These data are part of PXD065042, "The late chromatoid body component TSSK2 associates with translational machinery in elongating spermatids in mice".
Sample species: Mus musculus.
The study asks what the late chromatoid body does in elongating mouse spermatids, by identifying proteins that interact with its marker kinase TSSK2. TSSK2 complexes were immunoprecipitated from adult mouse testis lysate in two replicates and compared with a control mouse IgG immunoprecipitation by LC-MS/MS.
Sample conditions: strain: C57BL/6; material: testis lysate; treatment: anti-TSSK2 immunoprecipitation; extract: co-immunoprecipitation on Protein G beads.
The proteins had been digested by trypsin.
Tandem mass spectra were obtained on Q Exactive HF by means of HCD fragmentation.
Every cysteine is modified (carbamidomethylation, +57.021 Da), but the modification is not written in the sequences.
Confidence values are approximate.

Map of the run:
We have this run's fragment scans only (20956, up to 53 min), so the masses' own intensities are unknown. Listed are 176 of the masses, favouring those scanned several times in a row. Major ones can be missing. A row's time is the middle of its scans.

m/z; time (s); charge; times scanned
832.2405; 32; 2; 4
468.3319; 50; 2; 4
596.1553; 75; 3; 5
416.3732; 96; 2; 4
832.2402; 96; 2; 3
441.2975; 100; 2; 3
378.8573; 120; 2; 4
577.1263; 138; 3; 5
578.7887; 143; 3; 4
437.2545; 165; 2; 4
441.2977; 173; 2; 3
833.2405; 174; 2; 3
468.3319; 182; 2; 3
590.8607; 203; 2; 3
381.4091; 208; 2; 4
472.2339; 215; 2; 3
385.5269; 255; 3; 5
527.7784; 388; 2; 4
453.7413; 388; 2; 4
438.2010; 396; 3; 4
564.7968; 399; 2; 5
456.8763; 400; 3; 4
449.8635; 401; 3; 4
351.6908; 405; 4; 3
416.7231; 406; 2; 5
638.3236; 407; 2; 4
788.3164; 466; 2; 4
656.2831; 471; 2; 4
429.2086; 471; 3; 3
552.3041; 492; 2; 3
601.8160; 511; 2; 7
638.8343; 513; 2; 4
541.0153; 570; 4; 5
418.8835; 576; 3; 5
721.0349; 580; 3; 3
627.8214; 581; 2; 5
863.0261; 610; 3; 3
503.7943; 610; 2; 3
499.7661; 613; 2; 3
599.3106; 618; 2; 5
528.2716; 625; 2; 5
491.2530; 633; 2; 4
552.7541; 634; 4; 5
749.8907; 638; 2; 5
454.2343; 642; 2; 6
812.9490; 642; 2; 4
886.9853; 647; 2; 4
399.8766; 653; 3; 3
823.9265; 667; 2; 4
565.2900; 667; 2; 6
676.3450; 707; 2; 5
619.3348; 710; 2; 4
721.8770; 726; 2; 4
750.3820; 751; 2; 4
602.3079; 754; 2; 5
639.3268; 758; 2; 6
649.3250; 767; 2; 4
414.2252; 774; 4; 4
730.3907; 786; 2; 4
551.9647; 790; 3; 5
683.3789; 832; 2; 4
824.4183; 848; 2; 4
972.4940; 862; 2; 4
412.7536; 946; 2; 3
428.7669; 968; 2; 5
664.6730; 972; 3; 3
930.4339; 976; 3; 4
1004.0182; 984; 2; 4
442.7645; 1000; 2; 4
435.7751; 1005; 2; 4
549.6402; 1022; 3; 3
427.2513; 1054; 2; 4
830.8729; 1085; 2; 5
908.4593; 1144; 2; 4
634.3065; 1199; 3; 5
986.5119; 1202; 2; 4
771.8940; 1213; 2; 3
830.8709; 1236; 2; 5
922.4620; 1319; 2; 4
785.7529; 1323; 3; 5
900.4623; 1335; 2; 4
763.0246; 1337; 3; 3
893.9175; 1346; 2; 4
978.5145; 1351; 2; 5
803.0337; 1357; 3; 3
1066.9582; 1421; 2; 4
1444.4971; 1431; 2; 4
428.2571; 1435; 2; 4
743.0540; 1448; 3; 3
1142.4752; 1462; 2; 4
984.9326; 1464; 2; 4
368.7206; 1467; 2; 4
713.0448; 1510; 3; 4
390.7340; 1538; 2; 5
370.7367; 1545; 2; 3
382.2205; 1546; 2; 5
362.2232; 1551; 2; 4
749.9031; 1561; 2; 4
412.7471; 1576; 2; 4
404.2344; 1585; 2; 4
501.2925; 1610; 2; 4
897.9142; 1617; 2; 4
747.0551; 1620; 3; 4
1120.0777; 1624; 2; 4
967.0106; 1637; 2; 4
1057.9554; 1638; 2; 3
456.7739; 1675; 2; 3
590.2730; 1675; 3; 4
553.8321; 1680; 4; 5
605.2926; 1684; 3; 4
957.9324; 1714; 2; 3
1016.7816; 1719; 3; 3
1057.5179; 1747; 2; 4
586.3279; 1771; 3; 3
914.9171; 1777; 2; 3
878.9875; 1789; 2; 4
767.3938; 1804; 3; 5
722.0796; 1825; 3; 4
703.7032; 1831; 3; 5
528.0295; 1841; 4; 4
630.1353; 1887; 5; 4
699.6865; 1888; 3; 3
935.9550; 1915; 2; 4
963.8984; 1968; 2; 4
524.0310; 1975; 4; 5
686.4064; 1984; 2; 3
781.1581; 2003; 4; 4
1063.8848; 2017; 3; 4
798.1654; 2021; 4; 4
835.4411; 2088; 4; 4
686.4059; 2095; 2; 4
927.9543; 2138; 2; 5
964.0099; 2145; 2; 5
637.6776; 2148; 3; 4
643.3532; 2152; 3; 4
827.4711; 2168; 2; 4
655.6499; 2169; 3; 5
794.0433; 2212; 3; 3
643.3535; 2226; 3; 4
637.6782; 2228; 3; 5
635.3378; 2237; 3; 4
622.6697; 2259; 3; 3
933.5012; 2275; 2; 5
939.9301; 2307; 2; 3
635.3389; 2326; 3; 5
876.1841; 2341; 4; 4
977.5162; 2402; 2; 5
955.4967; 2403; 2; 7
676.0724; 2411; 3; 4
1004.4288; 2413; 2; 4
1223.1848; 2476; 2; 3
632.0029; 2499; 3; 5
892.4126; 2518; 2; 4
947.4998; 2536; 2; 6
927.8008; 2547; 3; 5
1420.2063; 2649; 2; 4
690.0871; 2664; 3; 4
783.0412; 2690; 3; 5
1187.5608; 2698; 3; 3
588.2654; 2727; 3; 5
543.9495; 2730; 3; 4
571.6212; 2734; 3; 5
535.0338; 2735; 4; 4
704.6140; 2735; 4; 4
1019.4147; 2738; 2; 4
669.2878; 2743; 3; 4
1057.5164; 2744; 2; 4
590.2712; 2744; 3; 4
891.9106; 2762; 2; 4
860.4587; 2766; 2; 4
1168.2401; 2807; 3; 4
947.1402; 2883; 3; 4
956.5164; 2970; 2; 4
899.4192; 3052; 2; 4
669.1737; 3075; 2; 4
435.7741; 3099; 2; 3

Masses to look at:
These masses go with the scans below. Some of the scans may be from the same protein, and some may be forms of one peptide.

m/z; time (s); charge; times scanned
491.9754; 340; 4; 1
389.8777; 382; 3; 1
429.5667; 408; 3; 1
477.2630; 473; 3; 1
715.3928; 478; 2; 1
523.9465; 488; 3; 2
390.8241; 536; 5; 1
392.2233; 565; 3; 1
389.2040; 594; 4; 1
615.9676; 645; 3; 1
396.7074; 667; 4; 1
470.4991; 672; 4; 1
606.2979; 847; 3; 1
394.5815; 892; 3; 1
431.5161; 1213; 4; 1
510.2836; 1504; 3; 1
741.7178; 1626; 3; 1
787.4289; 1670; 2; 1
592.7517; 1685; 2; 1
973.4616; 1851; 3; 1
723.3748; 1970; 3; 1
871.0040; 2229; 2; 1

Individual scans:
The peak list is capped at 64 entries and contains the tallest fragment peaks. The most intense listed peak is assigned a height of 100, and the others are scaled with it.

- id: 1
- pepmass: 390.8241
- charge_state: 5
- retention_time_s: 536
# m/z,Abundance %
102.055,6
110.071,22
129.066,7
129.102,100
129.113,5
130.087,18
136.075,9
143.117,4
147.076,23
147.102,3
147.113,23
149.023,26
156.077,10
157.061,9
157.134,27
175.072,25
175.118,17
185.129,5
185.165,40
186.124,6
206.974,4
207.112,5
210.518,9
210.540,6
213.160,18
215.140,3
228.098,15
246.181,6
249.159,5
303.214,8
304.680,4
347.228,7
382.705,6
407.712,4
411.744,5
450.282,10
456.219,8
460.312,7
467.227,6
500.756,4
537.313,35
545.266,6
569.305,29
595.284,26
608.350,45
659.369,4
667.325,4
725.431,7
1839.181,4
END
Assignment: RAVSREDSVKPGAHLTVK (0.90)
Peak labels: 129.102 [y1-H2O] | 147.113 [y1] | 110.071 [immonium H] | 130.087 [y1-NH3] | 347.228 [y3] | 460.312 [y4] | 725.431 [y7] | 102.055 [immonium E] | 246.181 [y2] | 129.113 [a1] | 411.744 [y8++] | 500.756 [b9++] | 407.712 [b7++]

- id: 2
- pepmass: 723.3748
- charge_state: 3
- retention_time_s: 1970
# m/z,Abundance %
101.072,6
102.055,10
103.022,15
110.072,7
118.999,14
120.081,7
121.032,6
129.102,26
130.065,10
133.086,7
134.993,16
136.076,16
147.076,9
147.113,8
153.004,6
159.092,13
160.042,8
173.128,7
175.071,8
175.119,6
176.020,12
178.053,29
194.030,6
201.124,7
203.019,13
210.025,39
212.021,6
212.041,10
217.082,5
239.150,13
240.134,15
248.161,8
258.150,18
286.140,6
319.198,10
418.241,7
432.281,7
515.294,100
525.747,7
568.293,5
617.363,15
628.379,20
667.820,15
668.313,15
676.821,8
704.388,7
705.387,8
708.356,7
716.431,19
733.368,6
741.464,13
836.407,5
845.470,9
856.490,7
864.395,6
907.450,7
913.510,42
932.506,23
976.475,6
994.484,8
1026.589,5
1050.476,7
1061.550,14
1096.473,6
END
Assignment: SSYEKLQASLESEVNALATK (0.99)
Peak labels: 129.102 [y1-H2O] | 932.506 [y9] | 716.431 [y7] | 136.076 [immonium Y] | 617.363 [y6] | 1061.550 [y10] | 319.198 [y3] | 102.055 [immonium E] | 147.076 [a2] | 845.470 [y8] | 994.484 [b9] | 147.113 [y1] | 175.071 [b2] | 248.161 [y2] | 432.281 [y4] | 907.450 [b8] | 708.356 [b6] | 976.475 [b9-H2O] | 101.072 [immonium Q]

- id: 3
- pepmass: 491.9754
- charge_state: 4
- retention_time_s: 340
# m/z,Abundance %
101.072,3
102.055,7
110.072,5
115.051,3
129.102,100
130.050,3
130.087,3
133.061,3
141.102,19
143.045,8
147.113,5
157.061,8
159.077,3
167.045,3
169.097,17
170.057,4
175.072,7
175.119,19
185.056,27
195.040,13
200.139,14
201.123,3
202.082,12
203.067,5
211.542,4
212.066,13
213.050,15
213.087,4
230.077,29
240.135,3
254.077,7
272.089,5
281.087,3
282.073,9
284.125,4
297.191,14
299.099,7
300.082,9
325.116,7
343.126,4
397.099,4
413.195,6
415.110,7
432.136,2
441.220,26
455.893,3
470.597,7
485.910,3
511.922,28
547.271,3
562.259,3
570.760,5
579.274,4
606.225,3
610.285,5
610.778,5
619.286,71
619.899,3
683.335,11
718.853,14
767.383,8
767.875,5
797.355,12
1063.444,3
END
Assignment: DNSDPAKPGNERQDHER (0.99)
Peak labels: 619.286 [y10++] | 230.077 [b2] | 511.922 [y13+++] | 185.056 [int. SD-H2O] | 441.220 [y3] | 175.119 [y1] | 141.102 [int. PA-CO] | 169.097 [int. PA] | 213.050 [b2-NH3] | 297.191 [int. PAK] | 200.139 [int. AK] | 718.853 [y12++] | 212.066 [b2-H2O] | 202.082 [a2] | 683.335 [y11++] | 300.082 [b3-NH3] | 767.383 [y13++] | 102.055 [immonium E] | 299.099 [b3-H2O] | 415.110 [b4-NH3] | 175.072 [int. SD-CO] | 413.195 [b8++] | 570.760 [y9++] | 203.067 [int. SD] | 610.285 [y10-H2O++] | 110.072 [immonium H] | 610.778 [y10-NH3++] | 213.087 [int. DP] | 579.274 [y15+++] | 284.125 [int. DPA] | 101.072 [immonium Q] | 455.893 [y11+++] | 432.136 [b4]

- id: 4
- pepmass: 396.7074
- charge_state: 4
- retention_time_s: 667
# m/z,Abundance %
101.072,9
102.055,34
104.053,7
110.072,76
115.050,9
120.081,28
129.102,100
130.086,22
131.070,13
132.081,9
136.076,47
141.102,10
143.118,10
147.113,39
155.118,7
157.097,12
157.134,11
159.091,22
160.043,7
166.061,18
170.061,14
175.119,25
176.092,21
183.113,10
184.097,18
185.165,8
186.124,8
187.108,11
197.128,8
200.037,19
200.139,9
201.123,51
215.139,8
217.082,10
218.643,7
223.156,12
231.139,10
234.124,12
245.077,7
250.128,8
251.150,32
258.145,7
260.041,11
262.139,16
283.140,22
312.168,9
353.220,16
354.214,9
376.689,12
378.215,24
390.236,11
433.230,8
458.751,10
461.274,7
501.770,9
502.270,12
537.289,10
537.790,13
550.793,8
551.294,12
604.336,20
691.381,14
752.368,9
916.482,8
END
Assignment: TRLHDELEEAKDK (0.99)
Peak labels: 129.102 [y1-H2O] | 110.072 [immonium H] | 147.113 [y1] | 102.055 [immonium E] | 130.086 [y1-NH3] | 262.139 [y2] | 376.689 [b6++] | 390.236 [y3] | 187.108 [y3-NH3++] | 231.139 [y4++] | 752.368 [b6] | 312.168 [b5++] | 354.214 [b3-NH3] | 186.124 [b3++] | 433.230 [b7++] | 461.274 [y4]

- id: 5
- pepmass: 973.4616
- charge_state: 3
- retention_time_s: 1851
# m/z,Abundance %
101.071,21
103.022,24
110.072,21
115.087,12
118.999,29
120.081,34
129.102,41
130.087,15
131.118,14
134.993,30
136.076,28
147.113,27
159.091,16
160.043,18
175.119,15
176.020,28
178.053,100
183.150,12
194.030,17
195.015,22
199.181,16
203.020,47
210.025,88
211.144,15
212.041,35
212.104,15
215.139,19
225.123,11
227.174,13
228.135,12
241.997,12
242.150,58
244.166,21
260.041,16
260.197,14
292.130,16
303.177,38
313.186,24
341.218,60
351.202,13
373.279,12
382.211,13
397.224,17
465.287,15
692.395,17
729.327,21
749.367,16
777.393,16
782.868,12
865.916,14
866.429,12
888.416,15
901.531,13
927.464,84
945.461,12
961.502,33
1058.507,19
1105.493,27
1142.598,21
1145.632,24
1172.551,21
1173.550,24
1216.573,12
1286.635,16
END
Assignment: LQAPLWPSSLGITDCCQYVTSCHPK (0.90)
Peak labels: 242.150 [b2] | 129.102 [y1-H2O] | 136.076 [immonium Y] | 1105.493 [y19++] | 147.113 [y1] | 313.186 [b3] | 244.166 [y2] | 729.327 [y6] | 110.072 [immonium H] | 101.071 [immonium Q] | 159.091 [immonium W] | 130.087 [y1-NH3] | 225.123 [b2-NH3]

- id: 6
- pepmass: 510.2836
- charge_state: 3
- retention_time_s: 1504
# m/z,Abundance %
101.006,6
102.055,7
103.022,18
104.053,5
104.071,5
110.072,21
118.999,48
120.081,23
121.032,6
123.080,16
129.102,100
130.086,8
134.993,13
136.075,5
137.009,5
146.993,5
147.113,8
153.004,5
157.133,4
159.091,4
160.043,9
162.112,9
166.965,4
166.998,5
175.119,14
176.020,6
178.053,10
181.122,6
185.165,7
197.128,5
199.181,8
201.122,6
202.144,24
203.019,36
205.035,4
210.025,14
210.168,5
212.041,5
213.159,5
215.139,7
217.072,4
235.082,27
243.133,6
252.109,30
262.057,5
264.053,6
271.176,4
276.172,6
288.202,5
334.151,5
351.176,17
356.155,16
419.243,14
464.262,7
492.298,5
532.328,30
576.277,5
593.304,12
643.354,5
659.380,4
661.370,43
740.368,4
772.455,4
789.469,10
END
Assignment: NHVLEFKEIMLR (0.99)
Peak labels: 661.370 [y5] | 252.109 [b2] | 532.328 [y4] | 235.082 [b2-NH3] | 120.081 [immonium F] | 110.072 [immonium H] | 351.176 [b3] | 175.119 [y1] | 419.243 [y3] | 593.304 [b5] | 789.469 [y6] | 102.055 [immonium E] | 464.262 [b4] | 288.202 [y2] | 334.151 [b3-NH3] | 104.053 [immonium M] | 576.277 [b5-NH3] | 643.354 [y5-H2O] | 740.368 [b6] | 271.176 [y2-NH3]

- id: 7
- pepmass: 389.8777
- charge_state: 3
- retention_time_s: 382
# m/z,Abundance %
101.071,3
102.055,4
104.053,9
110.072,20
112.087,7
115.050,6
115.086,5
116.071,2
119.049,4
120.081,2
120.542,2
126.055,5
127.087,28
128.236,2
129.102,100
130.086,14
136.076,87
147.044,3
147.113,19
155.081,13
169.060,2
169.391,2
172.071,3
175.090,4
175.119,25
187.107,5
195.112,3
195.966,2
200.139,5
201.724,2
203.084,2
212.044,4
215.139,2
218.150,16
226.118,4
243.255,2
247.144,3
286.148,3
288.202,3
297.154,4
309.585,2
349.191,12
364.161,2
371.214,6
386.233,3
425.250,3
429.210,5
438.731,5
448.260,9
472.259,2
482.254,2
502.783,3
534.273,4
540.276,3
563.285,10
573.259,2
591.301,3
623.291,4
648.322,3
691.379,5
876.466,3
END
Assignment: YKANKDVMAK (0.99)
Peak labels: 129.102 [y1-H2O] | 136.076 [immonium Y] | 147.113 [y1] | 218.150 [y2] | 130.086 [y1-NH3] | 349.191 [y3] | 563.285 [y5] | 448.260 [y4] | 104.053 [immonium M] | 438.731 [y8++] | 691.379 [y6] | 429.210 [int. ANKD] | 200.139 [y2-H2O] | 876.466 [y8] | 502.783 [y9++]

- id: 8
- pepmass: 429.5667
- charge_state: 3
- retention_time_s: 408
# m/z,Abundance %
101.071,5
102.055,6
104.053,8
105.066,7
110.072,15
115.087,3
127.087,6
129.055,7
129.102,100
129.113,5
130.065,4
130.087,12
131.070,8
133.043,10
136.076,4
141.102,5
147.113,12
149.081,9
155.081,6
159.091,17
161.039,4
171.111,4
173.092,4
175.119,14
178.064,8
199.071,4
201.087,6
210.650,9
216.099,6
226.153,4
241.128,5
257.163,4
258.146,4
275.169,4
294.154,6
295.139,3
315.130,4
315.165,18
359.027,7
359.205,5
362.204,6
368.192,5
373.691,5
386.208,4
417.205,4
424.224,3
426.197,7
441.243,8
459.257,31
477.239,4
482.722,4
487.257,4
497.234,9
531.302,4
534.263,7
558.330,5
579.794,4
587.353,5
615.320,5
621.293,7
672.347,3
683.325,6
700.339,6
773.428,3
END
Assignment: KAENAWKPSQK (0.99)
Peak labels: 129.102 [y1-H2O] | 459.257 [y4] | 159.091 [immonium W] | 147.113 [y1] | 130.087 [y1-NH3] | 497.234 [b5-NH3] | 441.243 [y4-H2O] | 426.197 [b4-NH3] | 683.325 [b6-NH3] | 362.204 [y3] | 700.339 [b6] | 102.055 [immonium E] | 587.353 [y5] | 101.071 [immonium Q] | 258.146 [y2-NH3] | 315.130 [int. AEN] | 275.169 [y2] | 173.092 [y3-NH3++] | 579.794 [y10++] | 773.428 [y6] | 672.347 [a6]

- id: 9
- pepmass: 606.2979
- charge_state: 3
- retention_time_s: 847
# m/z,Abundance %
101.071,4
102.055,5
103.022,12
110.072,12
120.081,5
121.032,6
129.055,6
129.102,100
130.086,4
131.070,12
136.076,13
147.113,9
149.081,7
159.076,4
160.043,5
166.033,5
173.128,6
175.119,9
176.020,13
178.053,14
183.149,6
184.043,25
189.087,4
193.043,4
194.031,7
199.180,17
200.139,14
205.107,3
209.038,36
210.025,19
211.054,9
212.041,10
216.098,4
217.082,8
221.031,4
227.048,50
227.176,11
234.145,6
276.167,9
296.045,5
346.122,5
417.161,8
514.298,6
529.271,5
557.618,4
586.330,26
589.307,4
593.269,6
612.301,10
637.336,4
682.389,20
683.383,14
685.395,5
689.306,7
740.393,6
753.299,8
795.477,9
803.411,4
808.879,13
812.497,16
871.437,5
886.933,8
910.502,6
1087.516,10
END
Assignment: AKSEEALSEMKSQYSK as its M+1 isotope (0.90)
Peak labels: 129.102 [y1-H2O] | 200.139 [b2] | 136.076 [immonium Y] | 808.879 [y14++] | 612.301 [y5] | 1087.516 [y9] | 147.113 [y1] | 234.145 [y2] | 740.393 [y6] | 102.055 [immonium E] | 871.437 [y7] | 101.071 [immonium Q] | 130.086 [y1-NH3]

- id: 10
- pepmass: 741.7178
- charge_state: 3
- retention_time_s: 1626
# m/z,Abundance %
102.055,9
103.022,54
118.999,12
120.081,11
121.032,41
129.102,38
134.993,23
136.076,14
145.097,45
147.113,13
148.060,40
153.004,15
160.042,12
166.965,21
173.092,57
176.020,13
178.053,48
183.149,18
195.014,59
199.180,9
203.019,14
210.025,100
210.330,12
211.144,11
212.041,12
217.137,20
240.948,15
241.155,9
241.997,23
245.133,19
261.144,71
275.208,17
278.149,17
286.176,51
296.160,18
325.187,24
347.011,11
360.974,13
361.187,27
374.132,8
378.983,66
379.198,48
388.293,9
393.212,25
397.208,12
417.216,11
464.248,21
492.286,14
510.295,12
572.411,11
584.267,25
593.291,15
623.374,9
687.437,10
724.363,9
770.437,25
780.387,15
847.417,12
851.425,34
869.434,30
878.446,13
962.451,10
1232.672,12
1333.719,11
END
Assignment: TALMLACETGSSNTVDALIKK (0.99)
Peak labels: 173.092 [b2] | 286.176 [b3] | 145.097 [a2] | 129.102 [y1-H2O] | 275.208 [y2] | 147.113 [y1] | 1232.672 [y12] | 847.417 [y16++] | 417.216 [b4] | 1333.719 [y13] | 572.411 [y5] | 687.437 [y6] | 102.055 [immonium E] | 388.293 [y3]

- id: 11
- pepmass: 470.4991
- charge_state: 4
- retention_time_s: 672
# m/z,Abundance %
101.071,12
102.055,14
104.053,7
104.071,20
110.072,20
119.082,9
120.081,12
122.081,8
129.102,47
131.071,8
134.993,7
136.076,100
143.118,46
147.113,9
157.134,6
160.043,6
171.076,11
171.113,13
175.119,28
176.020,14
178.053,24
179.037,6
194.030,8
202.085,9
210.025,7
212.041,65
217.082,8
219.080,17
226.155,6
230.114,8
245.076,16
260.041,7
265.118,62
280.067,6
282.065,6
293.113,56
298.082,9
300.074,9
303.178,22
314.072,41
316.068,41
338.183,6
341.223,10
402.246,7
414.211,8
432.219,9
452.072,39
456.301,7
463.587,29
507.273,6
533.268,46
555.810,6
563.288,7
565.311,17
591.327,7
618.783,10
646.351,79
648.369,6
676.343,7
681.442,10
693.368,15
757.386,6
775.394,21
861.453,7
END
Assignment: TQTQAHTESDVPKAPLR (0.90)
Peak labels: 175.119 [y1] | 110.072 [immonium H] | 102.055 [immonium E] | 101.071 [immonium Q] | 341.223 [y6++] | 681.442 [y6] | 230.114 [b2] | 456.301 [y4]

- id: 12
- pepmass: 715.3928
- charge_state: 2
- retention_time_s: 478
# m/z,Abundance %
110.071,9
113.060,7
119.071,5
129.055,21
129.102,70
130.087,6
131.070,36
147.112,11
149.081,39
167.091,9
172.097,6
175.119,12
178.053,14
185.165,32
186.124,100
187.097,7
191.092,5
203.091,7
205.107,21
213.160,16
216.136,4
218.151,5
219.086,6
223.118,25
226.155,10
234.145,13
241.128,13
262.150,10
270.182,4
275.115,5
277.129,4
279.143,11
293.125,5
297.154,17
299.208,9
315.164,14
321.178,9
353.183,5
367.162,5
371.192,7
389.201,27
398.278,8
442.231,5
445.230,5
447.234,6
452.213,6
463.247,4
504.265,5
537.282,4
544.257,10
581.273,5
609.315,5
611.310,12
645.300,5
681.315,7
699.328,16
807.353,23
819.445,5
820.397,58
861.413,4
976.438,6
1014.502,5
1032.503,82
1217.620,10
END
Assignment: VLGKPKPEEMSSK (0.99)
Peak labels: 1032.503 [y9] | 129.102 [y1-H2O] | 185.165 [a2] | 807.353 [y7] | 213.160 [b2] | 234.145 [y2] | 147.112 [y1] | 1217.620 [y11] | 321.178 [y3] | 299.208 [int. LGK] | 398.278 [b4] | 452.213 [y4] | 130.087 [y1-NH3] | 1014.502 [y9-H2O] | 609.315 [y11++] | 216.136 [y2-H2O] | 270.182 [b3]

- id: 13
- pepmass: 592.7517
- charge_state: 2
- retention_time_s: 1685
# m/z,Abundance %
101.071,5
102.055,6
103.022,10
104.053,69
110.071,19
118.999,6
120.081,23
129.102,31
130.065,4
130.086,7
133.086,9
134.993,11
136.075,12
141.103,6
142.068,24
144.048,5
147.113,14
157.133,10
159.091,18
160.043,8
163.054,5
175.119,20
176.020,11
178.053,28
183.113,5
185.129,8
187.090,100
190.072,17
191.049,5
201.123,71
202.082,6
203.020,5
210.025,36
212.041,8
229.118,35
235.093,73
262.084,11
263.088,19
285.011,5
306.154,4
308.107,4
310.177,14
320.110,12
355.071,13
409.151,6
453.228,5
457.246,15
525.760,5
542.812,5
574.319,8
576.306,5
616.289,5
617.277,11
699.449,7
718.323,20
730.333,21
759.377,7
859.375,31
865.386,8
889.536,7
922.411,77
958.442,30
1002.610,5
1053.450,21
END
Assignment: MMGFTCFYK (0.99)
Peak labels: 922.411 [y7] | 235.093 [a2] | 104.053 [immonium M] | 129.102 [y1-H2O] | 120.081 [immonium F] | 1053.450 [y8] | 718.323 [y5] | 263.088 [b2] | 457.246 [y3] | 310.177 [y2] | 147.113 [y1] | 320.110 [b3] | 136.075 [immonium Y] | 617.277 [y4] | 865.386 [y6] | 130.086 [y1-NH3] | 409.151 [int. FTC]

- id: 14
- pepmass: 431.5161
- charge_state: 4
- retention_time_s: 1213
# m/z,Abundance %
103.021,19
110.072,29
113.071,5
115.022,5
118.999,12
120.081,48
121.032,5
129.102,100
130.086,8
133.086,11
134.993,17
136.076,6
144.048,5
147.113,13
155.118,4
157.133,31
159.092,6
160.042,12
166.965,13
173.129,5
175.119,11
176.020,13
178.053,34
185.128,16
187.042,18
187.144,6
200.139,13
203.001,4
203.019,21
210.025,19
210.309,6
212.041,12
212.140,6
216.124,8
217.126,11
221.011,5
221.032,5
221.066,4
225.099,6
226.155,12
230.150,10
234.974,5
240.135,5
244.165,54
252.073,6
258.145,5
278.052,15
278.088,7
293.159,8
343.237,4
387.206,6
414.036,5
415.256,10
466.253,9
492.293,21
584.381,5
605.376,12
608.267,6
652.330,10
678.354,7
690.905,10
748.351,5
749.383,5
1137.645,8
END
Assignment: ITKPTIDEKIQLVPK (0.90)
Peak labels: 129.102 [y1-H2O] | 244.165 [y2] | 147.113 [y1] | 226.155 [y2-H2O] | 690.905 [b12++] | 130.086 [y1-NH3] | 187.144 [a2] | 584.381 [y5] | 343.237 [b3]

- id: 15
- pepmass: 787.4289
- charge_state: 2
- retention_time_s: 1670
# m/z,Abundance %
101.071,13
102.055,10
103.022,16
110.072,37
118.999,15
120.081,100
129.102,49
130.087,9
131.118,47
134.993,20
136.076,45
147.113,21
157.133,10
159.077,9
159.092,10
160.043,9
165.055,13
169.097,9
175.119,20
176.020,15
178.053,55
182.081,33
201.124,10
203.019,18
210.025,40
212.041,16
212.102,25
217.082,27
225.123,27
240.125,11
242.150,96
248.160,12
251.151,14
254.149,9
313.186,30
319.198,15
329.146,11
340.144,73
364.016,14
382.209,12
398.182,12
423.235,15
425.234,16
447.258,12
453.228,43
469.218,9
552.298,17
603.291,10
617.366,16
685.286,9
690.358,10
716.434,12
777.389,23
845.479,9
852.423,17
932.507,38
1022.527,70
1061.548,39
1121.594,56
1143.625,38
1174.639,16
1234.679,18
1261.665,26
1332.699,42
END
Relative to scan 2, the neutral mass is about 594.26 Da lighter. The peaks in common include scan 2's y1, y2, y3, y6, y7, y8, y9 and y10. Moved by the same mass: scan 2's b8 to 313.186 (b3 here).
Assignment: LQASLESEVNALATK (0.99)
Peak labels: 242.150 [b2] | 129.102 [y1-H2O] | 1332.699 [y13] | 1061.548 [y10] | 932.507 [y9] | 313.186 [b3] | 225.123 [b2-NH3] | 1261.665 [y12] | 147.113 [y1] | 1174.639 [y11] | 617.366 [y6] | 319.198 [y3] | 423.235 [y8++] | 101.071 [immonium Q] | 382.209 [b4-H2O] | 716.434 [y7] | 248.160 [y2] | 102.055 [immonium E] | 845.479 [y8] | 130.087 [y1-NH3]

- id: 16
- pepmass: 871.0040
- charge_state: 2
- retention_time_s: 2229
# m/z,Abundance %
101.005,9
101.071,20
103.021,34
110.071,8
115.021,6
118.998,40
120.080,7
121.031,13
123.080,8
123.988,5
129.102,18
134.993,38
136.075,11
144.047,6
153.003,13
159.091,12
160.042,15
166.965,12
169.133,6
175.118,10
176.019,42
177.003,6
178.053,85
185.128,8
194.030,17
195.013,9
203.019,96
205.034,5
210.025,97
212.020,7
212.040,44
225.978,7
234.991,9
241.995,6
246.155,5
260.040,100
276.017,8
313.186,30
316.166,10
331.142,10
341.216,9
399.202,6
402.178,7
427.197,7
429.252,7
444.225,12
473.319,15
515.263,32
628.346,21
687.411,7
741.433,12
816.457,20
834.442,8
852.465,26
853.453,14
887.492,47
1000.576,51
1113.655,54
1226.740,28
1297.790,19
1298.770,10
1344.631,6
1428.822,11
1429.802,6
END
Assignment: LAQMAILLAEVDKVAR (0.99)
Peak labels: 1113.655 [y10] | 1000.576 [y9] | 887.492 [y8] | 515.263 [b5] | 313.186 [b3] | 1226.740 [y11] | 628.346 [b6] | 816.457 [y7] | 101.071 [immonium Q] | 1297.790 [y12] | 473.319 [y4] | 444.225 [b4] | 741.433 [b7] | 1428.822 [y13] | 175.118 [y1] | 316.166 [int. MAI] | 331.142 [int. AQM] | 185.128 [b2] | 427.197 [b4-NH3] | 402.178 [int. AQMA] | 687.411 [y6] | 429.252 [int. MAIL] | 246.155 [y2]

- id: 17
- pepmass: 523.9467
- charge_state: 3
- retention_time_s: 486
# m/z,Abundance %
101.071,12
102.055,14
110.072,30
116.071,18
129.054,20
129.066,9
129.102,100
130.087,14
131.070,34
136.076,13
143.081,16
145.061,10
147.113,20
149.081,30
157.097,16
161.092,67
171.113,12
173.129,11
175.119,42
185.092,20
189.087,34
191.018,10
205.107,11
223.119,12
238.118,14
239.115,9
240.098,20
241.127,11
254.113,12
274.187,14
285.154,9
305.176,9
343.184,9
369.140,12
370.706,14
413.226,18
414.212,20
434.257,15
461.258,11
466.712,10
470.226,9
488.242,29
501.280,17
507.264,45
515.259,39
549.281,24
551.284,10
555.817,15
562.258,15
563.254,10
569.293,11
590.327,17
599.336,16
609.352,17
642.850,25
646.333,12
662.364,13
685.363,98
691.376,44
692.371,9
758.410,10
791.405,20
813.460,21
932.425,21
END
Assignment: TSPSSPTVKPSPQTR (0.99)
Peak labels: 685.363 [y6] | 161.092 [a2] | 691.376 [y13++] | 175.119 [y1] | 189.087 [b2] | 642.850 [y12++] | 813.460 [y7] | 590.327 [y11-H2O++] | 501.280 [y4] | 599.336 [y11++] | 555.817 [y10++] | 101.071 [immonium Q] | 569.293 [int. PSSPTV] | 343.184 [y6++] | 470.226 [int. PSSPT]

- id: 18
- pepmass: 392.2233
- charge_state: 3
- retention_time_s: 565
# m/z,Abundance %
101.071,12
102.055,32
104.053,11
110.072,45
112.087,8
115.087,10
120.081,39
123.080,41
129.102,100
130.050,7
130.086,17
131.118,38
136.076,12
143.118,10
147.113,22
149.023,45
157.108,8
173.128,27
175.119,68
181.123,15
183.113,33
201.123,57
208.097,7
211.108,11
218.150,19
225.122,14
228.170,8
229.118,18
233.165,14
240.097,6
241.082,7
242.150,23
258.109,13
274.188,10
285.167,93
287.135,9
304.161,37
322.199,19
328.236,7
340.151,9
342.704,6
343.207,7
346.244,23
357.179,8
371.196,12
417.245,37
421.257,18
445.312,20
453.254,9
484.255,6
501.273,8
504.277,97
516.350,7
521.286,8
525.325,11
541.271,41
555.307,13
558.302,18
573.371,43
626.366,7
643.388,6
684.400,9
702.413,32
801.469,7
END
Assignment: KRSEGLSLER (0.99)
Peak labels: 504.277 [y4] | 175.119 [y1] | 541.271 [b5-NH3] | 304.161 [y2] | 417.245 [y3] | 102.055 [immonium E] | 558.302 [b5] | 371.196 [b7-NH3++] | 287.135 [y2-NH3] | 501.273 [b4] | 112.087 [immonium R-NH3] | 157.108 [y1-H2O] | 484.255 [b4-NH3]

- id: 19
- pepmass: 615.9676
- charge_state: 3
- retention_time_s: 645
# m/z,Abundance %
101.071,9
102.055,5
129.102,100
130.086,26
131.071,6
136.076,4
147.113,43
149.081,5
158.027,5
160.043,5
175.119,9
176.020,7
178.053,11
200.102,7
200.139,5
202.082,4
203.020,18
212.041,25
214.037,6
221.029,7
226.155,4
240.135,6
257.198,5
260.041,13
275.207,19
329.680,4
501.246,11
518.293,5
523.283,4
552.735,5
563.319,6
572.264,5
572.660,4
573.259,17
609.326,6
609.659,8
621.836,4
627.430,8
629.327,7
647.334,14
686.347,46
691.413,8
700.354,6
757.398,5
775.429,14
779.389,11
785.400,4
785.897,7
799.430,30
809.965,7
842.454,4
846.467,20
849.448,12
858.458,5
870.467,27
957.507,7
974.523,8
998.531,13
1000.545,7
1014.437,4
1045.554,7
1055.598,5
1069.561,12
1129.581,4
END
Assignment: GGSSGEELEDEEPVKKR (0.90)
Peak labels: 779.389 [y13++] | 175.119 [y1] | 627.430 [y5] | 1000.545 [y8] | 102.055 [immonium E] | 621.836 [y10++] | 1129.581 [y9] | 202.082 [b3]

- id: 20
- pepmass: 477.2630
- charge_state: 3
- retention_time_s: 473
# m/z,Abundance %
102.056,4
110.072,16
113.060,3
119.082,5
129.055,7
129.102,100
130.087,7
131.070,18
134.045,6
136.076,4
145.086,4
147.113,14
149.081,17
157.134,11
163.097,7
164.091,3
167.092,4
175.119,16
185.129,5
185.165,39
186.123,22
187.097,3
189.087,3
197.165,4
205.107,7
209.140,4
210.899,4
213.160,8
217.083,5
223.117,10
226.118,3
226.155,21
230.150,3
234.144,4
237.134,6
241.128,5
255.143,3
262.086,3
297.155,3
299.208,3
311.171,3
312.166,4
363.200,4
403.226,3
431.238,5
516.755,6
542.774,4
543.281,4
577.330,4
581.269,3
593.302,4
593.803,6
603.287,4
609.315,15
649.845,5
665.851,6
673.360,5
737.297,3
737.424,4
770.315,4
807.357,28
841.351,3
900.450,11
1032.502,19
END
Same neutral mass as scan 12, in a different charge state and at about the same time. The peaks in common include scan 12's b2, y1, y2, y7, y9 and y11++.
Assignment: VLGKPKPEEMSSK (0.99)
Peak labels: 129.102 [y1-H2O] | 185.165 [a2] | 807.357 [y7] | 1032.502 [y9] | 609.315 [y11++] | 147.113 [y1] | 213.160 [b2] | 130.087 [y1-NH3] | 516.755 [y9++] | 665.851 [y12++] | 234.144 [y2] | 102.056 [immonium E] | 299.208 [int. LGK]

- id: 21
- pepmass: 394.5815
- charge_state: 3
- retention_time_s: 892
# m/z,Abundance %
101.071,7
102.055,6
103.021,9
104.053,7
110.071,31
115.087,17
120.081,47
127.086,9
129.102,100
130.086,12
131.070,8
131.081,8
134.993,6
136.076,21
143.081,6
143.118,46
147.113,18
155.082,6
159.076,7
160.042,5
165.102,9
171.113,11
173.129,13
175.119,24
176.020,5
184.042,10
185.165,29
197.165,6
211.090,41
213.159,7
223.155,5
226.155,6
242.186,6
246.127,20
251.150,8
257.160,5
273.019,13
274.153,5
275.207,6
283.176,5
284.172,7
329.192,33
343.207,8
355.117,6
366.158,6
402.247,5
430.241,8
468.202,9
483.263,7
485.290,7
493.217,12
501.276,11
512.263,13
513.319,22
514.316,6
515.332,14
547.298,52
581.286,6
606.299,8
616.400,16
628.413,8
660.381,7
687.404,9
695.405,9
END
Assignment: VLGPKVEALQK (0.90)
Peak labels: 129.102 [y1-H2O] | 185.165 [a2] | 147.113 [y1] | 130.086 [y1-NH3] | 687.404 [y6] | 101.071 [immonium Q] | 485.290 [y9++] | 213.159 [b2] | 242.186 [a3] | 102.055 [immonium E] | 257.160 [y2-H2O]
Likely co-fragmented peptide: GCHLLVATPGR [z=3] - 175.119 [y1] | 329.192 [y3] | 355.117 [b3] | 430.241 [y4] | 468.202 [b4] | 501.276 [y5] | 581.286 [b5]

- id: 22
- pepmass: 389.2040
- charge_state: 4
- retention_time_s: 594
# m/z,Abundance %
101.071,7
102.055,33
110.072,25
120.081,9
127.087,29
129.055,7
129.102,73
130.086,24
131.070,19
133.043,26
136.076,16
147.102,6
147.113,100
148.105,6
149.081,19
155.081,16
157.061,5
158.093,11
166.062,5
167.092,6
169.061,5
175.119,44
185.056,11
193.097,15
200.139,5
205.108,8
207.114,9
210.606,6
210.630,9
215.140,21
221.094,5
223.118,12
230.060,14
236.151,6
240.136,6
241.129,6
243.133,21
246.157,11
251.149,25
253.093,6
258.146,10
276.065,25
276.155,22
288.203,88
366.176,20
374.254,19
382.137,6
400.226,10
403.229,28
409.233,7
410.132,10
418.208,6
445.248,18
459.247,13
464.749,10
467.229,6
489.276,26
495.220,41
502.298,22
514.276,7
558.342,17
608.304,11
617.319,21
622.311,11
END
Assignment: LHDELEEAKDKAR (0.99)
Peak labels: 175.119 [y1] | 495.220 [b4] | 102.055 [immonium E] | 489.276 [y4] | 251.149 [b2] | 110.072 [immonium H] | 366.176 [b3] | 374.254 [y3] | 608.304 [b5] | 246.157 [y2] | 158.093 [y1-NH3] | 464.749 [y8-H2O++] | 400.226 [y7-H2O++] | 409.233 [y7++] | 467.229 [a4] | 382.137 [int. HDE]

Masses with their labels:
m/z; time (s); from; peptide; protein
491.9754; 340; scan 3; DNSDPAKPGNERQDHER; Hdgfl2
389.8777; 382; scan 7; YKANKDVMAK; Hdgfl2
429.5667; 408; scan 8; KAENAWKPSQK; Eif4g3
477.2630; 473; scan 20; VLGKPKPEEMSSK; Myl4
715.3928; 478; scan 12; VLGKPKPEEMSSK; Myl4
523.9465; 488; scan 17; TSPSSPTVKPSPQTR; Iqcn
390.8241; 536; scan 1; RAVSREDSVKPGAHLTVK; Hnrnpa3
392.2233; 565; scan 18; KRSEGLSLER; Hdgfl2
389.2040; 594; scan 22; LHDELEEAKDKAR; Eif4g3
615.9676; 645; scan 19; GGSSGEELEDEEPVKKR; Hdgfl2
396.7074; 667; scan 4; TRLHDELEEAKDK; Eif4g3
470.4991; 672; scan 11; TQTQAHTESDVPKAPLR; Iqcn
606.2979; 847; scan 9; AKSEEALSEMKSQYSK as its M+1 isotope; Rai14
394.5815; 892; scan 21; VLGPKVEALQK; Hdgfl2
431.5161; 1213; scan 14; ITKPTIDEKIQLVPK; Eif4g3
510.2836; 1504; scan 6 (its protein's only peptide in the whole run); NHVLEFKEIMLR; Mgat4d (rests on one peptide)
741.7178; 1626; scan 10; TALMLACETGSSNTVDALIKK; Rai14
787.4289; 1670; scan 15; LQASLESEVNALATK; Rai14
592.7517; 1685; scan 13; MMGFTCFYK; Angel1
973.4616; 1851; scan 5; LQAPLWPSSLGITDCCQYVTSCHPK; Angel1
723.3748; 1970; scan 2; SSYEKLQASLESEVNALATK; Rai14
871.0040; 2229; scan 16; LAQMAILLAEVDKVAR; Angel1

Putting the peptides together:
- Scans 2, 9, 10 and 15: 4 peptides of Ankycorbin (Rai14, Q9EP71). These scans cover residues 187-207, 692-707 and 786-805 of its 979 residues.
- Scans 3, 7, 18, 19 and 21: 5 peptides of Hepatoma-derived growth factor-related protein 2 (Hdgfl2, Q3UMU9). These scans cover residues 364-380, 448-457, 525-534, 546-556 and 638-654 of its 669 residues.
- Scans 4, 8, 14 and 22: 4 peptides of Eukaryotic translation initiation factor 4 gamma 3 (Eif4g3, Q80XI3). These scans cover residues 723-733, 867-881 and 1050-1064 of its 1579 residues.
- Scans 5, 13 and 16: 3 peptides of Protein angel homolog 1 (Angel1, Q8VCU0). These scans cover residues 311-319, 401-416 and 473-497 of its 667 residues.
- Scans 11 and 17: 2 peptides of IQ domain-containing protein N (Iqcn, A0A1D5RMD1). These scans cover residues 266-282 and 429-443 of its 1437 residues.